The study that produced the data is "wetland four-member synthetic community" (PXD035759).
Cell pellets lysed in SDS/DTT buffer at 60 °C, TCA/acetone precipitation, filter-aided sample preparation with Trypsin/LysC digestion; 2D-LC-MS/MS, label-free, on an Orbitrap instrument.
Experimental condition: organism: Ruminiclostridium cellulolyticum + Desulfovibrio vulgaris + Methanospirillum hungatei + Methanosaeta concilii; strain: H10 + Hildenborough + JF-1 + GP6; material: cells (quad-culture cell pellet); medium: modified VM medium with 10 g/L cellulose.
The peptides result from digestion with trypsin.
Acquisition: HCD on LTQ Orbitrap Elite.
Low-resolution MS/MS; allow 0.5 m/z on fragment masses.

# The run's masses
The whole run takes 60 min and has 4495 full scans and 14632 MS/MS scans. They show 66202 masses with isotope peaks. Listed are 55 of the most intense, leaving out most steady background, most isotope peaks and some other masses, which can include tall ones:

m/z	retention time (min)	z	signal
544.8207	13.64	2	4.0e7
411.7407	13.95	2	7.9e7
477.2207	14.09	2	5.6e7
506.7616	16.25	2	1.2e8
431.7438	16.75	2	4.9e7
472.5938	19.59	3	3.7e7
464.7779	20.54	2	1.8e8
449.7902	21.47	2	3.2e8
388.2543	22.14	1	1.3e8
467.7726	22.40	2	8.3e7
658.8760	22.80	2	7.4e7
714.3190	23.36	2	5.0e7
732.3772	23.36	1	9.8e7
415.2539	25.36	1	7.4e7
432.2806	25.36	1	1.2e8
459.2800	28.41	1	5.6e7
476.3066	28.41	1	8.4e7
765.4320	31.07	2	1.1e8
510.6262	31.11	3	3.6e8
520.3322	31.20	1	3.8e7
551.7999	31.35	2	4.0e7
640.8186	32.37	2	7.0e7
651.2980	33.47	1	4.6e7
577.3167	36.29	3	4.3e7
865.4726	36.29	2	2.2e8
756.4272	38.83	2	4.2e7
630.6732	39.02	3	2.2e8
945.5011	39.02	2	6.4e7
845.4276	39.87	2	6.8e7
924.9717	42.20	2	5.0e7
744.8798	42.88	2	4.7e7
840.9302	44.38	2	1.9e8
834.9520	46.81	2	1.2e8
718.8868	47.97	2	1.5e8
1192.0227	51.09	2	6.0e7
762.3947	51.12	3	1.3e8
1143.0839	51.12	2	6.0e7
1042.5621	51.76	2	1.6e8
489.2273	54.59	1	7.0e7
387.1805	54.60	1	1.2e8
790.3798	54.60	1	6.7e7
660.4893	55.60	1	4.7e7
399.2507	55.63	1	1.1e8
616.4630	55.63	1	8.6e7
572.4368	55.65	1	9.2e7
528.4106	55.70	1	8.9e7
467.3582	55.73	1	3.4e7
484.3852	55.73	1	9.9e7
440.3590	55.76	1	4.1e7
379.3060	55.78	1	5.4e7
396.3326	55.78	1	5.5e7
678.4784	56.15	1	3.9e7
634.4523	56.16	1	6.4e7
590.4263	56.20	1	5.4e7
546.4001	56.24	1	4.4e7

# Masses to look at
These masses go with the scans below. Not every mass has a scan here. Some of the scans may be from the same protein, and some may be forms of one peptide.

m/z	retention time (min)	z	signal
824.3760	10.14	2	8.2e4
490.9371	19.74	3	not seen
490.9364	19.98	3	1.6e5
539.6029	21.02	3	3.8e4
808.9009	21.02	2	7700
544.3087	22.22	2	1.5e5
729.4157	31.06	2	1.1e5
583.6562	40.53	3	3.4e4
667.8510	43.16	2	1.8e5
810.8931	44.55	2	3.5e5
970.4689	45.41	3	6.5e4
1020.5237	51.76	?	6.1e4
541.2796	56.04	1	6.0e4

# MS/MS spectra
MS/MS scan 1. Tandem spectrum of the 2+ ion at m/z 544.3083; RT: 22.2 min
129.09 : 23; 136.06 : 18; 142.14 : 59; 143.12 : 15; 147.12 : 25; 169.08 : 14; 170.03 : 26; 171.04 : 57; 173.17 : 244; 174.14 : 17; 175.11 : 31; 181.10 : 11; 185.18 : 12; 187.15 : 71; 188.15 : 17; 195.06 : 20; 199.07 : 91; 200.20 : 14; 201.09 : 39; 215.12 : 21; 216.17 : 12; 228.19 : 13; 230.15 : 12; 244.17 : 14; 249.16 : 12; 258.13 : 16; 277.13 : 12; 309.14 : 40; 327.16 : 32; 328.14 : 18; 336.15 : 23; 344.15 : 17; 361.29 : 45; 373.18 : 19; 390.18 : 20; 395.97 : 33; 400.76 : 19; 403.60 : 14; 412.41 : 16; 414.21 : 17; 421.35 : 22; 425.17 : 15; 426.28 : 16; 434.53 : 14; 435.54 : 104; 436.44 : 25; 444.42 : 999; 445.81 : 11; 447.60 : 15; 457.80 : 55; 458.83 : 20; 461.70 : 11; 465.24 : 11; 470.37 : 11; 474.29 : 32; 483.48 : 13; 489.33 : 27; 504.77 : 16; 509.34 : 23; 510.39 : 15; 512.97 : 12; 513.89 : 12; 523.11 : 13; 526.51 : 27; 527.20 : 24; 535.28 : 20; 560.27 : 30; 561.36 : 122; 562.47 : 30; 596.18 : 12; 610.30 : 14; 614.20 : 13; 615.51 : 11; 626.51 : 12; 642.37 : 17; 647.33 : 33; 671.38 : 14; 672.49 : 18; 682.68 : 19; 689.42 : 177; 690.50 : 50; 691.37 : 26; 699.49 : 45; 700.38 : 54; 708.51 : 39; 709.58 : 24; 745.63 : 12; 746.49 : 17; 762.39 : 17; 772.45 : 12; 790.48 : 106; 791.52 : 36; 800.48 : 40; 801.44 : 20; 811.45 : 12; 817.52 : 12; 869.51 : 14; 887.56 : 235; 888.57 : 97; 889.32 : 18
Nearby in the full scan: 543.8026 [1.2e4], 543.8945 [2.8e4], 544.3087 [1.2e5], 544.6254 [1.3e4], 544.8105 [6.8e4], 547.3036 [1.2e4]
Potential peptides:
  SLPTQSISVR | probable
Ion assignments: 173.17 -> a2 | 175.11 -> y1 | 201.09 -> b2 | 361.29 -> y3 | 435.54 -> y8-H2O++ | 444.42 -> y8++ | 474.29 -> y4 | 509.34 -> b5-H2O | 527.20 -> b5 | 561.36 -> y5 | 562.47 -> y5 13C | 689.42 -> y6 | 690.50 -> y6 13C | 790.48 -> y7 | 791.52 -> y7 13C | 887.56 -> y8 | 888.57 -> y8 13C

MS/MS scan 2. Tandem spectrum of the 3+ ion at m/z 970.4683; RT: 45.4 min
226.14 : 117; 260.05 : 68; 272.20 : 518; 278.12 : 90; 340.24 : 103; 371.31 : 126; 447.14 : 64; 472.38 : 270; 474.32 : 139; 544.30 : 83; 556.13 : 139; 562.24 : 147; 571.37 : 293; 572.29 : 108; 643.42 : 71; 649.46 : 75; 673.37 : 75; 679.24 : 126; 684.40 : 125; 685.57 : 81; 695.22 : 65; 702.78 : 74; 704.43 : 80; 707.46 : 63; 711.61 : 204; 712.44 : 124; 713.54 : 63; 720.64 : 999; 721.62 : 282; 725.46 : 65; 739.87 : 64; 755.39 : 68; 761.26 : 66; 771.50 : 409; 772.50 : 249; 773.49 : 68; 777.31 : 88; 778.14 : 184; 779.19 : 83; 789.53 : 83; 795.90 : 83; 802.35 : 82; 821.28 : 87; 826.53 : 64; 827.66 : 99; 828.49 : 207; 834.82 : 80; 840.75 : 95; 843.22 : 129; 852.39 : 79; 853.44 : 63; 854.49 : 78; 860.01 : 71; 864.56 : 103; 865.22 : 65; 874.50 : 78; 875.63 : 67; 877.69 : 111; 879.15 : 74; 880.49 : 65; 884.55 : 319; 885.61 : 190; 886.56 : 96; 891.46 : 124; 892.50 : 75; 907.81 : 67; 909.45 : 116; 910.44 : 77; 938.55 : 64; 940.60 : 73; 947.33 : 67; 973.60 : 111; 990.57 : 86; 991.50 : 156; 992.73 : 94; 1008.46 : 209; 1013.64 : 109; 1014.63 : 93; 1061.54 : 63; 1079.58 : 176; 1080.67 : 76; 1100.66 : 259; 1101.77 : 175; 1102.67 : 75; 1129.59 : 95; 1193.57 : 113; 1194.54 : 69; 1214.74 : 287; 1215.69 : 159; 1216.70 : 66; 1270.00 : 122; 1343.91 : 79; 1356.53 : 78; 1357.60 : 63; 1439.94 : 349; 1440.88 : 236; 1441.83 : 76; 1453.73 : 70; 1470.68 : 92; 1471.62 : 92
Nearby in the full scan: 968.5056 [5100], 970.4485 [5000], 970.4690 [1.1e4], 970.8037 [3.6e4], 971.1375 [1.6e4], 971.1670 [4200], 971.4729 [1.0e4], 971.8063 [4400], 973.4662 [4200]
Potential peptides:
  SSGNTDSM[Oxidation]LVANYNPQNSEISIVTVPR | confident
Ion assignments: 272.20 -> y2 | 371.31 -> y3 | 447.14 -> b5 | 472.38 -> y4 | 544.30 -> b6-H2O | 562.24 -> b6 | 571.37 -> y5 | 572.29 -> y5 13C | 684.40 -> y6 | 711.61 -> y13-H2O++ | 720.64 -> y13++ | 771.50 -> y7 | 772.50 -> y7 13C | 777.31 -> y14++ | 884.55 -> y8 | 885.61 -> y8 13C | 891.46 -> b9-H2O | 892.50 -> b9-H2O 13C | 909.45 -> b9 | 910.44 -> b9 13C | 1008.46 -> b10 | 1013.64 -> y9 | 1079.58 -> b11 | 1080.67 -> b11 13C | 1100.66 -> y10 | 1101.77 -> y10 13C | 1193.57 -> b12 | 1194.54 -> b12 13C | 1214.74 -> y11 | 1215.69 -> y11 13C | 1270.00 -> b24++ | 1356.53 -> b13 | 1357.60 -> b13 13C | 1439.94 -> y13 | 1440.88 -> y13 13C | 1470.68 -> b14 | 1471.62 -> b14 13C

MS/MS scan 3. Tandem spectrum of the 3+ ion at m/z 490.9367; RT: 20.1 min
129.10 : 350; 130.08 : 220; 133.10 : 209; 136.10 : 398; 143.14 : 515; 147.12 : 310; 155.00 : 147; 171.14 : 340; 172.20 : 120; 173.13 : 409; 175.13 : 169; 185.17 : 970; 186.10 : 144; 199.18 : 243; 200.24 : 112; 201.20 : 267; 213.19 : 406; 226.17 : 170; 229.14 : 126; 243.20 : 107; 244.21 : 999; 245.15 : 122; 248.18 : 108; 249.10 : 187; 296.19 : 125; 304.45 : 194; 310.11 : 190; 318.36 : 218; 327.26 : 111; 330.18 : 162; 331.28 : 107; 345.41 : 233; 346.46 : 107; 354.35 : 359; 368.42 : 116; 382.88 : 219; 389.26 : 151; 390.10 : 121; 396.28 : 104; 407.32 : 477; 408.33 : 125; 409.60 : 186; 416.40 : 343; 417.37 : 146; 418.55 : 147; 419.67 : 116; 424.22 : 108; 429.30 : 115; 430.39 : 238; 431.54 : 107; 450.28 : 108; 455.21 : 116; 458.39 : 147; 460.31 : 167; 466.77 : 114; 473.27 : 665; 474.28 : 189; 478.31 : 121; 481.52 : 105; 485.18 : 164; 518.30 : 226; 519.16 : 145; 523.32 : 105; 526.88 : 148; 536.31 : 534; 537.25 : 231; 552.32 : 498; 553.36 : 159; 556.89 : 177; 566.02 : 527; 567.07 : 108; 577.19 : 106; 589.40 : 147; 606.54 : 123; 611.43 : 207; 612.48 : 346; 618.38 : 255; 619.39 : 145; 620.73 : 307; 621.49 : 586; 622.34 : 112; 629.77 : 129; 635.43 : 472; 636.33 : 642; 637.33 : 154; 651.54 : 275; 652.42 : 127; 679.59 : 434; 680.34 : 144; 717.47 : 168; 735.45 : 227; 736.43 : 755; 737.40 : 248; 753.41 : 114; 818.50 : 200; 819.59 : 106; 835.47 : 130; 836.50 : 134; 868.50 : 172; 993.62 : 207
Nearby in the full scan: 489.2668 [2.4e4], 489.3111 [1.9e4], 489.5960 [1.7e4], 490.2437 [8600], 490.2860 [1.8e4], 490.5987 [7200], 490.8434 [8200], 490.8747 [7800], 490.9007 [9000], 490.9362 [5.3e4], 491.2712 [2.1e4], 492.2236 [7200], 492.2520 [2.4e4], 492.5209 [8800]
Potential peptides:
  LVQHGTVTVEYPK | confident
Ion assignments: 129.10 -> y1-H2O | 136.10 -> Y immonium | 147.12 -> y1 | 185.17 -> a2 | 213.19 -> b2 | 226.17 -> y2-H2O | 244.21 -> y2 | 368.42 -> b7++ | 389.26 -> y3-H2O | 407.32 -> y3 | 408.33 -> y3 13C | 478.31 -> b4 | 518.30 -> y4-H2O or b5-NH3 | 536.31 -> y4 | 537.25 -> y4 13C | 566.02 -> y10++ | 618.38 -> y5-NH3 or b6-H2O | 629.77 -> y11++ | 635.43 -> y5 | 636.33 -> b6 | 637.33 -> b6 13C | 679.59 -> y12++ | 717.47 -> b7-H2O | 735.45 -> b7 | 736.43 -> y6 | 737.40 -> y6 13C | 818.50 -> b8-H2O or y7-NH3 | 835.47 -> y7 | 836.50 -> b8 | 993.62 -> y9

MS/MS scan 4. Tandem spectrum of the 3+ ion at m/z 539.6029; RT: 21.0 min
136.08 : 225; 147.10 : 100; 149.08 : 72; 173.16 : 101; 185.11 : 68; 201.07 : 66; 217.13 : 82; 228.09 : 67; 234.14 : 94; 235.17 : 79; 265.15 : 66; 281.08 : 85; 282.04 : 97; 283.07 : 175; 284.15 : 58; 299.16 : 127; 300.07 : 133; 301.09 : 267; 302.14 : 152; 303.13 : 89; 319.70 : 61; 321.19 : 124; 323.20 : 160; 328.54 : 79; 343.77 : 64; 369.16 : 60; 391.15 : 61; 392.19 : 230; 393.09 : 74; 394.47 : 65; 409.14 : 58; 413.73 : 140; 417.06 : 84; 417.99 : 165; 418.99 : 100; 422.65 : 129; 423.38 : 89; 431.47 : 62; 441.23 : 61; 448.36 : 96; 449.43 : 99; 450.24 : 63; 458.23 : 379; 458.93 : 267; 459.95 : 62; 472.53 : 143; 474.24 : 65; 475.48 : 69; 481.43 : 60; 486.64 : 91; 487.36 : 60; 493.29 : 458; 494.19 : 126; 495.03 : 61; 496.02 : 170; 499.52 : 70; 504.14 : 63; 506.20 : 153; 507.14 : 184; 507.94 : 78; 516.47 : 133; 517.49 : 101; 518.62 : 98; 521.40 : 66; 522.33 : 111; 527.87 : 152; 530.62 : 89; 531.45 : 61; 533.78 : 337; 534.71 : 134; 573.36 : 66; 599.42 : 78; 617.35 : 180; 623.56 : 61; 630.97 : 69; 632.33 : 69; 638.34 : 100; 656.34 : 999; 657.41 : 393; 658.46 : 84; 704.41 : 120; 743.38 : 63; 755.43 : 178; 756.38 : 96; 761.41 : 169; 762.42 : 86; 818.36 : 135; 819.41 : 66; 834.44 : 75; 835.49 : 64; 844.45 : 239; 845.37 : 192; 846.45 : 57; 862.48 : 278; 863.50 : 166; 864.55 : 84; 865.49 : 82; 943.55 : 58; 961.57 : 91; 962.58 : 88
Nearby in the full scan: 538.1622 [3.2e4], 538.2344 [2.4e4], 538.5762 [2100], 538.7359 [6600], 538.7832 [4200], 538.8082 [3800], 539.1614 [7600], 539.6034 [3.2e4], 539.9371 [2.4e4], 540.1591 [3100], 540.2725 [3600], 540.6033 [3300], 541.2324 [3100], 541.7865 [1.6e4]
Potential peptides:
  MRDLTSGTVYTASSK | confident
Ion assignments: 136.08 -> Y immonium | 147.10 -> y1 | 217.13 -> y2-NH3 | 234.14 -> y2 | 321.19 -> y3 | 392.19 -> y4 | 393.09 -> y4 13C | 481.43 -> b9++ | 493.29 -> y5 | 494.19 -> y5 13C | 533.78 -> parent-H2O+++ | 617.35 -> b5 | 638.34 -> y6-H2O | 656.34 -> y6 | 657.41 -> y6 13C | 704.41 -> b6 | 755.43 -> y7 | 756.38 -> y7 13C | 761.41 -> b7 | 762.42 -> b7 13C | 844.45 -> b8-H2O | 862.48 -> b8 | 863.50 -> b8 13C | 961.57 -> b9

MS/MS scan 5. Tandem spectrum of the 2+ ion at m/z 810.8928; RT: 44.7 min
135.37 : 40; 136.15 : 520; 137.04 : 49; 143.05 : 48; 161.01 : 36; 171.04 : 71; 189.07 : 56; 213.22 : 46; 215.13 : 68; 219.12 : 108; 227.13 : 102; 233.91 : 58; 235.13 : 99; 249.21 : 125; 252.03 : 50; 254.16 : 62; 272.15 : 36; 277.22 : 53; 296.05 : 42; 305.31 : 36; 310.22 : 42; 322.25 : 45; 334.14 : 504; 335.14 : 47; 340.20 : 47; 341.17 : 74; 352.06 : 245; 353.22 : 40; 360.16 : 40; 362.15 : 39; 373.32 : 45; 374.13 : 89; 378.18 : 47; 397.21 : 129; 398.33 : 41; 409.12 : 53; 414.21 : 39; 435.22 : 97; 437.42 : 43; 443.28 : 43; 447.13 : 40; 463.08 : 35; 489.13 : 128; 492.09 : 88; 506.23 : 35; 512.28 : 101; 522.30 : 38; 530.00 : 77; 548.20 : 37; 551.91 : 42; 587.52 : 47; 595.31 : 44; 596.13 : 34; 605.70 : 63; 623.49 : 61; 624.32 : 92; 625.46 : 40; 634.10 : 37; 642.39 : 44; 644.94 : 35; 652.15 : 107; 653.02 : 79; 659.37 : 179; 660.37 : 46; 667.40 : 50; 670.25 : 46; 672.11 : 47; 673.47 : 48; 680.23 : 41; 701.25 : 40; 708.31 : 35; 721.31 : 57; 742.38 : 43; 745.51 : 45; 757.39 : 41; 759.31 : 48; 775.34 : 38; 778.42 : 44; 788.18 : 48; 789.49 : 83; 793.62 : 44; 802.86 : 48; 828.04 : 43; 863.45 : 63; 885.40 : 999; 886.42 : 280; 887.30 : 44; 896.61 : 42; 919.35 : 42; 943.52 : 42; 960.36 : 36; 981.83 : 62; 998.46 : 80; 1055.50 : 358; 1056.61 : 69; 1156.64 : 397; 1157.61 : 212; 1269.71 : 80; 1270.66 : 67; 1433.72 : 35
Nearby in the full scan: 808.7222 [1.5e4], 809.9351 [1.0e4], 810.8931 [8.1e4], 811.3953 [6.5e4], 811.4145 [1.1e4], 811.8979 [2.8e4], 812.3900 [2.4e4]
Potential peptides:
  STYITGIPEFDYSK | confident
Ion assignments: 136.15 -> Y immonium | 161.01 -> a2 | 171.04 -> b2-H2O | 189.07 -> b2 | 334.14 -> b3-H2O | 352.06 -> b3 | 353.22 -> b3 13C | 397.21 -> y3 | 398.33 -> y3 13C | 512.28 -> y4 | 548.20 -> b5-H2O | 595.31 -> a6 | 659.37 -> y5 | 660.37 -> y5 13C | 885.40 -> y7 | 886.42 -> y7 13C | 998.46 -> y8 | 1055.50 -> y9 | 1056.61 -> y9 13C | 1156.64 -> y10 | 1157.61 -> y10 13C | 1269.71 -> y11 | 1270.66 -> y11 13C

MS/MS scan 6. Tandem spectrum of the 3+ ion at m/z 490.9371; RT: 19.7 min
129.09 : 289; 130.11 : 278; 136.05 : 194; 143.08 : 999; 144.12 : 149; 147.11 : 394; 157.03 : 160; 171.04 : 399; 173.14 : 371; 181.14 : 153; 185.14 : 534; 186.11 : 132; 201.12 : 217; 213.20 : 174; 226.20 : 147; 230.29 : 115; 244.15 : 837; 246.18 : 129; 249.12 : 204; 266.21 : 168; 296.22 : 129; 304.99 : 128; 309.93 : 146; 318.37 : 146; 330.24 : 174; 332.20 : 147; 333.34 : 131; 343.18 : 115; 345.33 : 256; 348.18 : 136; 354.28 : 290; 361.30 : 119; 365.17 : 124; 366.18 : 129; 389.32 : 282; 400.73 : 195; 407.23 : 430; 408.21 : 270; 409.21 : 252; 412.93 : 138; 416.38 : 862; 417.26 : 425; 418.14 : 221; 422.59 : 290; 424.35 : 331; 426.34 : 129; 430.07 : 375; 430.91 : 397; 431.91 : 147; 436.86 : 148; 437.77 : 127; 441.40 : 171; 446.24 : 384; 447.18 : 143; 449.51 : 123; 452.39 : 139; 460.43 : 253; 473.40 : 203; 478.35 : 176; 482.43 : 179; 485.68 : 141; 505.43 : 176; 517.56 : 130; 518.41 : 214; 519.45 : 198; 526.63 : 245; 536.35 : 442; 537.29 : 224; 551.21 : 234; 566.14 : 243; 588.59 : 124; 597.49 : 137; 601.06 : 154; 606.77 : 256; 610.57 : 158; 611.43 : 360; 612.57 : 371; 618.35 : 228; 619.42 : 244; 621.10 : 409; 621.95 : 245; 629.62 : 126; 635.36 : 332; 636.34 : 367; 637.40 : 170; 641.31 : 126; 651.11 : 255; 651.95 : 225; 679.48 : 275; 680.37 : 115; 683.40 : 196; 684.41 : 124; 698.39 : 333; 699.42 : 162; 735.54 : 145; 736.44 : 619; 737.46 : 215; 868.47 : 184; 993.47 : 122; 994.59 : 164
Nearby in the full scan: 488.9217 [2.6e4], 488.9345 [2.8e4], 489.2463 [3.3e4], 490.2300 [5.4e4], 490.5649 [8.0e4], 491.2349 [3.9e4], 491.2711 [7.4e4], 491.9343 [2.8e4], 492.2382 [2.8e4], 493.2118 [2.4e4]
Same precursor as scan 3 and at about the same time. Recurring here: scan 3's y1, y2, y3, y4, y5, y6, y9 and y12++.
Potential peptides:
  LVQHGTVTVEYPK | confident
Ion assignments: 129.09 -> y1-H2O | 136.05 -> Y immonium | 147.11 -> y1 | 185.14 -> a2 | 213.20 -> b2 | 226.20 -> y2-H2O | 244.15 -> y2 | 407.23 -> y3 | 478.35 -> b4 | 536.35 -> y4 | 618.35 -> y5-NH3 or b6-H2O | 635.36 -> y5 | 636.34 -> b6 | 637.40 -> b6 13C | 679.48 -> y12++ | 736.44 -> y6 | 737.46 -> y6 13C | 993.47 -> y9

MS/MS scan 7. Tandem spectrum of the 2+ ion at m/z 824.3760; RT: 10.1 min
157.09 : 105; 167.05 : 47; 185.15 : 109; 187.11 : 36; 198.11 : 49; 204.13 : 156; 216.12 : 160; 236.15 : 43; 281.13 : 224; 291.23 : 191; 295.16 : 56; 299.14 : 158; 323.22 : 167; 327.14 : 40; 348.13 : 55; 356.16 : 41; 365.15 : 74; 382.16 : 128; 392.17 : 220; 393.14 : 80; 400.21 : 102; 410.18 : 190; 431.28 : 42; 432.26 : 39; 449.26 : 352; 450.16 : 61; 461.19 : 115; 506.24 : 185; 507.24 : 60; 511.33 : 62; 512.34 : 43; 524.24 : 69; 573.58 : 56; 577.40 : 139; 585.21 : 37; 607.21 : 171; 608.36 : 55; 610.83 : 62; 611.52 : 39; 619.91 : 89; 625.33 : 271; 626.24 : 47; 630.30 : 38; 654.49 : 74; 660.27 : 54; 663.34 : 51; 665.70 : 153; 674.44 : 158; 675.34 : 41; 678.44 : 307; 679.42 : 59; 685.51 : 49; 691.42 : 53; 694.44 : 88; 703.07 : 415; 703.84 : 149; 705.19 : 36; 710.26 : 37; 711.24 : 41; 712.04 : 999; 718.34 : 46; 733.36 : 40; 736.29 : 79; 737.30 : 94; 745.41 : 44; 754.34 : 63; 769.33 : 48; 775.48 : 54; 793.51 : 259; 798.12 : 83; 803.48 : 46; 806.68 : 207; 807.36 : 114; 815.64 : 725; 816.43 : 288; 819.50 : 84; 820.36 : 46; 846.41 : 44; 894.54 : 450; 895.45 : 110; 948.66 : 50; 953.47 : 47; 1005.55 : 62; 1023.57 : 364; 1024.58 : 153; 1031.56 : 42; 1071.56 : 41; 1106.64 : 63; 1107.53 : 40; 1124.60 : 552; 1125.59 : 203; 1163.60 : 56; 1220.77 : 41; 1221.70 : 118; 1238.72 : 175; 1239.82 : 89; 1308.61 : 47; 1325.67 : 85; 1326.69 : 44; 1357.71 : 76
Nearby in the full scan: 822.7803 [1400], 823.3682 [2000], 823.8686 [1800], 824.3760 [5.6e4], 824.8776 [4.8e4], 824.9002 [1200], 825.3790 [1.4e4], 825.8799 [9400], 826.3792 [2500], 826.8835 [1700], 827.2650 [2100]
Potential peptides:
  [Gln->pyro-Glu]-QNPSNTETDTKGTSKG | confident
Ion assignments: 187.11 -> y2-NH3 | 198.11 -> a2 | 204.13 -> y2 | 291.23 -> y3 | 295.16 -> a3 | 323.22 -> b3 | 382.16 -> a4 | 392.17 -> b4-H2O | 410.18 -> b4 | 431.28 -> y5-H2O | 449.26 -> y5 | 450.16 -> y5 13C | 506.24 -> b5-H2O | 524.24 -> b5 | 577.40 -> y6 | 607.21 -> b6-H2O | 619.91 -> y12++ or b12-H2O++ | 625.33 -> b6 | 626.24 -> b6 13C | 663.34 -> y13++ | 678.44 -> y7 | 679.42 -> y7 13C | 703.07 -> y14-H2O++ | 712.04 -> y14++ | 736.29 -> b7-H2O | 737.30 -> b7-NH3 | 754.34 -> b7 | 775.48 -> y8-H2O | 793.51 -> y8 | 815.64 -> parent-H2O++ | 894.54 -> y9 | 895.45 -> y9 13C | 953.47 -> b9-NH3 | 1005.55 -> y10-H2O | 1023.57 -> y10 | 1024.58 -> y10 13C | 1071.56 -> b10 | 1106.64 -> y11-H2O | 1124.60 -> y11 | 1125.59 -> y11 13C | 1221.70 -> y12-NH3 | 1238.72 -> y12 | 1239.82 -> y12 13C | 1308.61 -> y13-NH3 | 1325.67 -> y13 | 1326.69 -> y13 13C | 1357.71 -> b13

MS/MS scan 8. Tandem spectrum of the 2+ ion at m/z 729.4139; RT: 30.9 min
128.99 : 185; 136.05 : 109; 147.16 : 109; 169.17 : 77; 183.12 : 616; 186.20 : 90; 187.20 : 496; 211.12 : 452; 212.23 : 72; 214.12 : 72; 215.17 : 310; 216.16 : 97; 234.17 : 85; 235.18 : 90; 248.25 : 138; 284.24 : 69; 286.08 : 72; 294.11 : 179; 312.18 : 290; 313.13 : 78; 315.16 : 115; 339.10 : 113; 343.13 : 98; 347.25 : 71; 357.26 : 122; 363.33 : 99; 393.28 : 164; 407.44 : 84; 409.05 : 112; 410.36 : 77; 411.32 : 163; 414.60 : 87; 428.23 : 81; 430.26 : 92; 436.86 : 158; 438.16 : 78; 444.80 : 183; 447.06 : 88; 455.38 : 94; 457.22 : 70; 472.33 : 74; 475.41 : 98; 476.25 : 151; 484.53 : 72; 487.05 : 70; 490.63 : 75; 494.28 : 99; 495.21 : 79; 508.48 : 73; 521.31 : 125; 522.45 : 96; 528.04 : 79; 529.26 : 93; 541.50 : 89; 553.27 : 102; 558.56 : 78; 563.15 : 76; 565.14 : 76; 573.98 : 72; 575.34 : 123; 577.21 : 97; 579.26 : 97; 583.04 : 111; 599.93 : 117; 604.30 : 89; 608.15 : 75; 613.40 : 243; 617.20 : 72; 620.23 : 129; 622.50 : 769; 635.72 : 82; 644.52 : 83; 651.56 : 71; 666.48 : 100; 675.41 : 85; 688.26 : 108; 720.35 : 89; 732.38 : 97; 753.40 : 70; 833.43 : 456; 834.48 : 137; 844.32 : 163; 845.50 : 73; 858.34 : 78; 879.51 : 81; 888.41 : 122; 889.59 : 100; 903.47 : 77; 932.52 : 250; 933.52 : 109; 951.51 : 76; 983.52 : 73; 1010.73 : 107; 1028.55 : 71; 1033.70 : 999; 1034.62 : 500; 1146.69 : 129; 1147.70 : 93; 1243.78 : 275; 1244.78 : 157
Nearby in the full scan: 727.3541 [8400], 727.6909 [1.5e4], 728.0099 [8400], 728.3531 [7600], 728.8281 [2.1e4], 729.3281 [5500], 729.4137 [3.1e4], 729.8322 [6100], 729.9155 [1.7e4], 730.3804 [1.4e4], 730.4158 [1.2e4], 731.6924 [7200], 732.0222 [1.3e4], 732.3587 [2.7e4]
Potential peptides:
  TLPITVTQEQISK | confident
Ion assignments: 147.16 -> y1 | 187.20 -> a2 | 215.17 -> b2 | 234.17 -> y2 | 284.24 -> a3 | 294.11 -> b3-H2O | 312.18 -> b3 | 347.25 -> y3 | 457.22 -> y4-H2O | 475.41 -> y4 | 573.98 -> y10++ | 604.30 -> y5 | 622.50 -> y11++ | 720.35 -> parent-H2O++ | 732.38 -> y6 | 833.43 -> y7 | 834.48 -> y7 13C | 932.52 -> y8 | 933.52 -> y8 13C | 983.52 -> b9 | 1033.70 -> y9 | 1034.62 -> y9 13C | 1146.69 -> y10 | 1147.70 -> y10 13C | 1243.78 -> y11 | 1244.78 -> y11 13C

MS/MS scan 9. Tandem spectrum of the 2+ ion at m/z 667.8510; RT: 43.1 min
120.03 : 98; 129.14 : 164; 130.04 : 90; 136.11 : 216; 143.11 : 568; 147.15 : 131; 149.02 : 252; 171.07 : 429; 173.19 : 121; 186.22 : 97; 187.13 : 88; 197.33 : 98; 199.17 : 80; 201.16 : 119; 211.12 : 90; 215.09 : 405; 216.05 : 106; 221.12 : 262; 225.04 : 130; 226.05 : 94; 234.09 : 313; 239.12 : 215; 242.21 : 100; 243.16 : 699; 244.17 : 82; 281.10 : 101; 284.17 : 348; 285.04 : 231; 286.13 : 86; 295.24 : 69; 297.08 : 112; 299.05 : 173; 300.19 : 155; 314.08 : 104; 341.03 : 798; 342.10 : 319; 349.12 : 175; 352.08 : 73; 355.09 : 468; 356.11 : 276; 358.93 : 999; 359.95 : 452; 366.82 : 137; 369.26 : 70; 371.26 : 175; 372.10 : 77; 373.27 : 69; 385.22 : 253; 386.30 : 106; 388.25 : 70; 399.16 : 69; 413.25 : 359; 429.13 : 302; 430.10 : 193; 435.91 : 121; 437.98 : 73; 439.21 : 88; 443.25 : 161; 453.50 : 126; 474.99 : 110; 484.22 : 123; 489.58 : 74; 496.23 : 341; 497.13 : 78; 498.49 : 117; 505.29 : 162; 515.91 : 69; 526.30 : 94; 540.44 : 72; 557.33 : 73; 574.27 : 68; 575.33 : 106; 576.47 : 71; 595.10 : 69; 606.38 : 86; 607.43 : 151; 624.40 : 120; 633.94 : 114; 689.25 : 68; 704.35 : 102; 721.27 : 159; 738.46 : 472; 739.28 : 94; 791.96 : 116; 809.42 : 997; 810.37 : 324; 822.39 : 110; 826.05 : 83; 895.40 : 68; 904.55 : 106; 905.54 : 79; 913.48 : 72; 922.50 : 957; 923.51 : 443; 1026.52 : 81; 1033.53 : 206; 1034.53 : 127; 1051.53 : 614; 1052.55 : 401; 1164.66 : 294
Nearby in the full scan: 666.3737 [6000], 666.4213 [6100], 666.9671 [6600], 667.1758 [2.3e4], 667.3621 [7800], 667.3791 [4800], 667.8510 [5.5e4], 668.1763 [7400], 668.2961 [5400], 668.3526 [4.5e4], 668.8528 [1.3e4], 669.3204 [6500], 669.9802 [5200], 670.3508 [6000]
Potential peptides:
  GIIELANQFDSK | confident
Ion assignments: 120.03 -> F immonium | 129.14 -> y1-H2O | 143.11 -> a2 | 147.15 -> y1 | 171.07 -> b2 | 234.09 -> y2 | 284.17 -> b3 | 349.12 -> y3 | 385.22 -> a4 | 413.25 -> b4 | 496.23 -> y4 | 497.13 -> y4 13C | 526.30 -> b5 | 624.40 -> y5 | 738.46 -> y6 | 739.28 -> y6 13C | 809.42 -> y7 | 810.37 -> y7 13C | 822.39 -> b8-NH3 | 922.50 -> y8 | 923.51 -> y8 13C | 1033.53 -> y9-H2O | 1051.53 -> y9 | 1052.55 -> y9 13C | 1164.66 -> y10

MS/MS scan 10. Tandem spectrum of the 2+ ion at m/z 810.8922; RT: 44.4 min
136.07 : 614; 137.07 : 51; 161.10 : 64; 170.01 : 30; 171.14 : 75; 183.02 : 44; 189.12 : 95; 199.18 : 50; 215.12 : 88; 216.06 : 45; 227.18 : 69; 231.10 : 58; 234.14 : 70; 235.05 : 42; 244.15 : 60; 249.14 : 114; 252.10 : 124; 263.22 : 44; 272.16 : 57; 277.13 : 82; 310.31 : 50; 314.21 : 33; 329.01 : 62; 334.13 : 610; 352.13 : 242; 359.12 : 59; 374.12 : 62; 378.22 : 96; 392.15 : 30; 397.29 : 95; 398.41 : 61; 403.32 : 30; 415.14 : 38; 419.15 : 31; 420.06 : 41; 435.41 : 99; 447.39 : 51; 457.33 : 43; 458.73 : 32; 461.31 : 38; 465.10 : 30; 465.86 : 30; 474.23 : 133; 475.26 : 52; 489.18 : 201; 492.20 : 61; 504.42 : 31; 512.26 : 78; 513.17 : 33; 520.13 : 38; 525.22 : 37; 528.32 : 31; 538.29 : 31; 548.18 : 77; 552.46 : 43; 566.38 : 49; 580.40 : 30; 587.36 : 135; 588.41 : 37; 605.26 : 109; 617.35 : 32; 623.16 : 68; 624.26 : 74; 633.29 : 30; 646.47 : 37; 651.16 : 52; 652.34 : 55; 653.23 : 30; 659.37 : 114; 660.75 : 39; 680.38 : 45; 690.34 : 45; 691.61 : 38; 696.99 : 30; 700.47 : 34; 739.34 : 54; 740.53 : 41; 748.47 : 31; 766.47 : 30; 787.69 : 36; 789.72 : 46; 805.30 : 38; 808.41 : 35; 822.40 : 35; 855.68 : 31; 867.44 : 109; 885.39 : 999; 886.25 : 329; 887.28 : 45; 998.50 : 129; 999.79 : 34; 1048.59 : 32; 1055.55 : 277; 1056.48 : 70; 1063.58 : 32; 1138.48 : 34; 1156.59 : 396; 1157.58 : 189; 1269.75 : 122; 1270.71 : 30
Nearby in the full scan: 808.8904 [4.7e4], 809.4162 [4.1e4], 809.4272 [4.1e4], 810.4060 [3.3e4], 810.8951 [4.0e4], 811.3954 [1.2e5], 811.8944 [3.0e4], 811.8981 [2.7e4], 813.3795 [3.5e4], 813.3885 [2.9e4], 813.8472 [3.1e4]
The same precursor as scan 5 and at about the same time. The peaks in common include that scan's y3, y4, y5, y7, y8, y9, y10 and y11.
Potential peptides:
  STYITGIPEFDYSK | confident
Ion assignments: 136.07 -> Y immonium | 161.10 -> a2 | 171.14 -> b2-H2O | 189.12 -> b2 | 234.14 -> y2 | 334.13 -> b3-H2O | 352.13 -> b3 | 397.29 -> y3 | 512.26 -> y4 | 513.17 -> y4 13C | 538.29 -> a5 | 566.38 -> b5 | 605.26 -> b6-H2O | 659.37 -> y5 | 867.44 -> y7-H2O | 885.39 -> y7 | 886.25 -> y7 13C | 998.50 -> y8 | 1055.55 -> y9 | 1056.48 -> y9 13C | 1138.48 -> y10-H2O | 1156.59 -> y10 | 1157.58 -> y10 13C | 1269.75 -> y11 | 1270.71 -> y11 13C

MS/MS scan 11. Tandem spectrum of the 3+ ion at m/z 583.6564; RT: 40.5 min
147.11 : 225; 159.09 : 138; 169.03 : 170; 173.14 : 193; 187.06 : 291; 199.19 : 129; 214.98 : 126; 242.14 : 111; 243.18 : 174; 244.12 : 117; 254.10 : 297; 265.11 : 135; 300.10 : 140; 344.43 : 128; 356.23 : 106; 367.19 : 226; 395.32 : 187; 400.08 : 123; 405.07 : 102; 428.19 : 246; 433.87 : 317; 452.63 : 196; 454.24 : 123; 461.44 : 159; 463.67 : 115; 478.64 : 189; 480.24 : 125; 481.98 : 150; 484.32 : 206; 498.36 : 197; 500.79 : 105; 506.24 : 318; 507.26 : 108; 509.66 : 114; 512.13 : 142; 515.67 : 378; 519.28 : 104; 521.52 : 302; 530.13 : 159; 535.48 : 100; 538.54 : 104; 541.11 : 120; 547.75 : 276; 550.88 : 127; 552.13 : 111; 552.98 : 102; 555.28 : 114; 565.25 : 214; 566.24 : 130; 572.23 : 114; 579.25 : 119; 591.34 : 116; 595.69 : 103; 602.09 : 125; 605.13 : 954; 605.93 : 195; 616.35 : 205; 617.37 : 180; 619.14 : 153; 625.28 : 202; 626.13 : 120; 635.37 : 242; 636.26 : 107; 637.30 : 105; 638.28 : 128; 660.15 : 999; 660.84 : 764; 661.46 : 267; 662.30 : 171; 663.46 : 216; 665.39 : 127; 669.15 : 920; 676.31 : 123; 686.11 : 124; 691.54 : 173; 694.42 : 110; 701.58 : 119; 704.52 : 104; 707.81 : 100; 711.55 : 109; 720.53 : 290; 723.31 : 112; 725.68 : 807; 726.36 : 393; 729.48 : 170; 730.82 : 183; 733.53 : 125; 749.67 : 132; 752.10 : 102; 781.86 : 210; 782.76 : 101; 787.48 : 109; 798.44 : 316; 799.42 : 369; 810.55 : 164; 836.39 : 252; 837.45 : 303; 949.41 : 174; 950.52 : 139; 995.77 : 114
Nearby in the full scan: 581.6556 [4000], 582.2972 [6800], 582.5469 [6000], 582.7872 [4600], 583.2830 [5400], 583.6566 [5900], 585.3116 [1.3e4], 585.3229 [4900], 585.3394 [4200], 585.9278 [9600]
Potential peptides:
  EGIIQNVEHISTPALK | confident
Ion assignments: 147.11 -> y1 | 159.09 -> a2 | 187.06 -> b2 | 300.10 -> b3 | 428.19 -> y4 | 433.87 -> y8++ | 498.36 -> y9++ | 605.13 -> y11++ | 616.35 -> y6 | 661.46 -> b12++ | 669.15 -> y12++ | 725.68 -> y13++ | 729.48 -> y7 | 810.55 -> y15++

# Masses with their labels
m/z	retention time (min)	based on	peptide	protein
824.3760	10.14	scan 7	[Gln->pyro-Glu]-QNPSNTETDTKGTSKG	Cell envelope-related transcriptional attenuator (B8I7C2)
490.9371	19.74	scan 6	LVQHGTVTVEYPK	NADH ubiquinone oxidoreductase 20 kDa subunit (B8I2P4)
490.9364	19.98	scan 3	LVQHGTVTVEYPK	NADH ubiquinone oxidoreductase 20 kDa subunit (B8I2P4)
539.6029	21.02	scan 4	MRDLTSGTVYTASSK	Fibronectin type III domain protein (B8I584)
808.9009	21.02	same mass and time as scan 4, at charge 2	MRDLTSGTVYTASSK	Fibronectin type III domain protein (B8I584)
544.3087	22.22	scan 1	SLPTQSISVR	Fibronectin type III domain protein (B8I584)
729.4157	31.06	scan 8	TLPITVTQEQISK	Fibronectin type III domain protein (B8I584)
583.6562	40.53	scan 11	EGIIQNVEHISTPALK	Fibronectin type III domain protein (B8I584)
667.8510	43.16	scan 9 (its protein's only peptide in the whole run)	GIIELANQFDSK	Purine operon repressor, PurR (B8I061) (rests on one peptide)
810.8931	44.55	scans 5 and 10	STYITGIPEFDYSK	NADH ubiquinone oxidoreductase 20 kDa subunit (B8I2P4)
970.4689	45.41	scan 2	SSGNTDSM[Oxidation]LVANYNPQNSEISIVTVPR	Cell envelope-related transcriptional attenuator (B8I7C2)
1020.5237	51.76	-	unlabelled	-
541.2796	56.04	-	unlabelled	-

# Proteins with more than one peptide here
- Scans 1, 4, 8 and 11: 4 peptides of Fibronectin type III domain protein (Ccel_0277, B8I584). These scans cover residues 113-127, 199-211, 504-519 and 911-920 of its 1318 residues.
- Scans 2 and 7: 2 peptides of Cell envelope-related transcriptional attenuator (Ccel_0666, B8I7C2). These scans cover residues 67-93 and 362-377 of its 377 residues.
- Scans 3, 5, 6 and 10: 2 peptides of NADH ubiquinone oxidoreductase 20 kDa subunit (Ccel_1686, B8I2P4). These scans cover residues 8-20 and 25-38 of its 266 residues.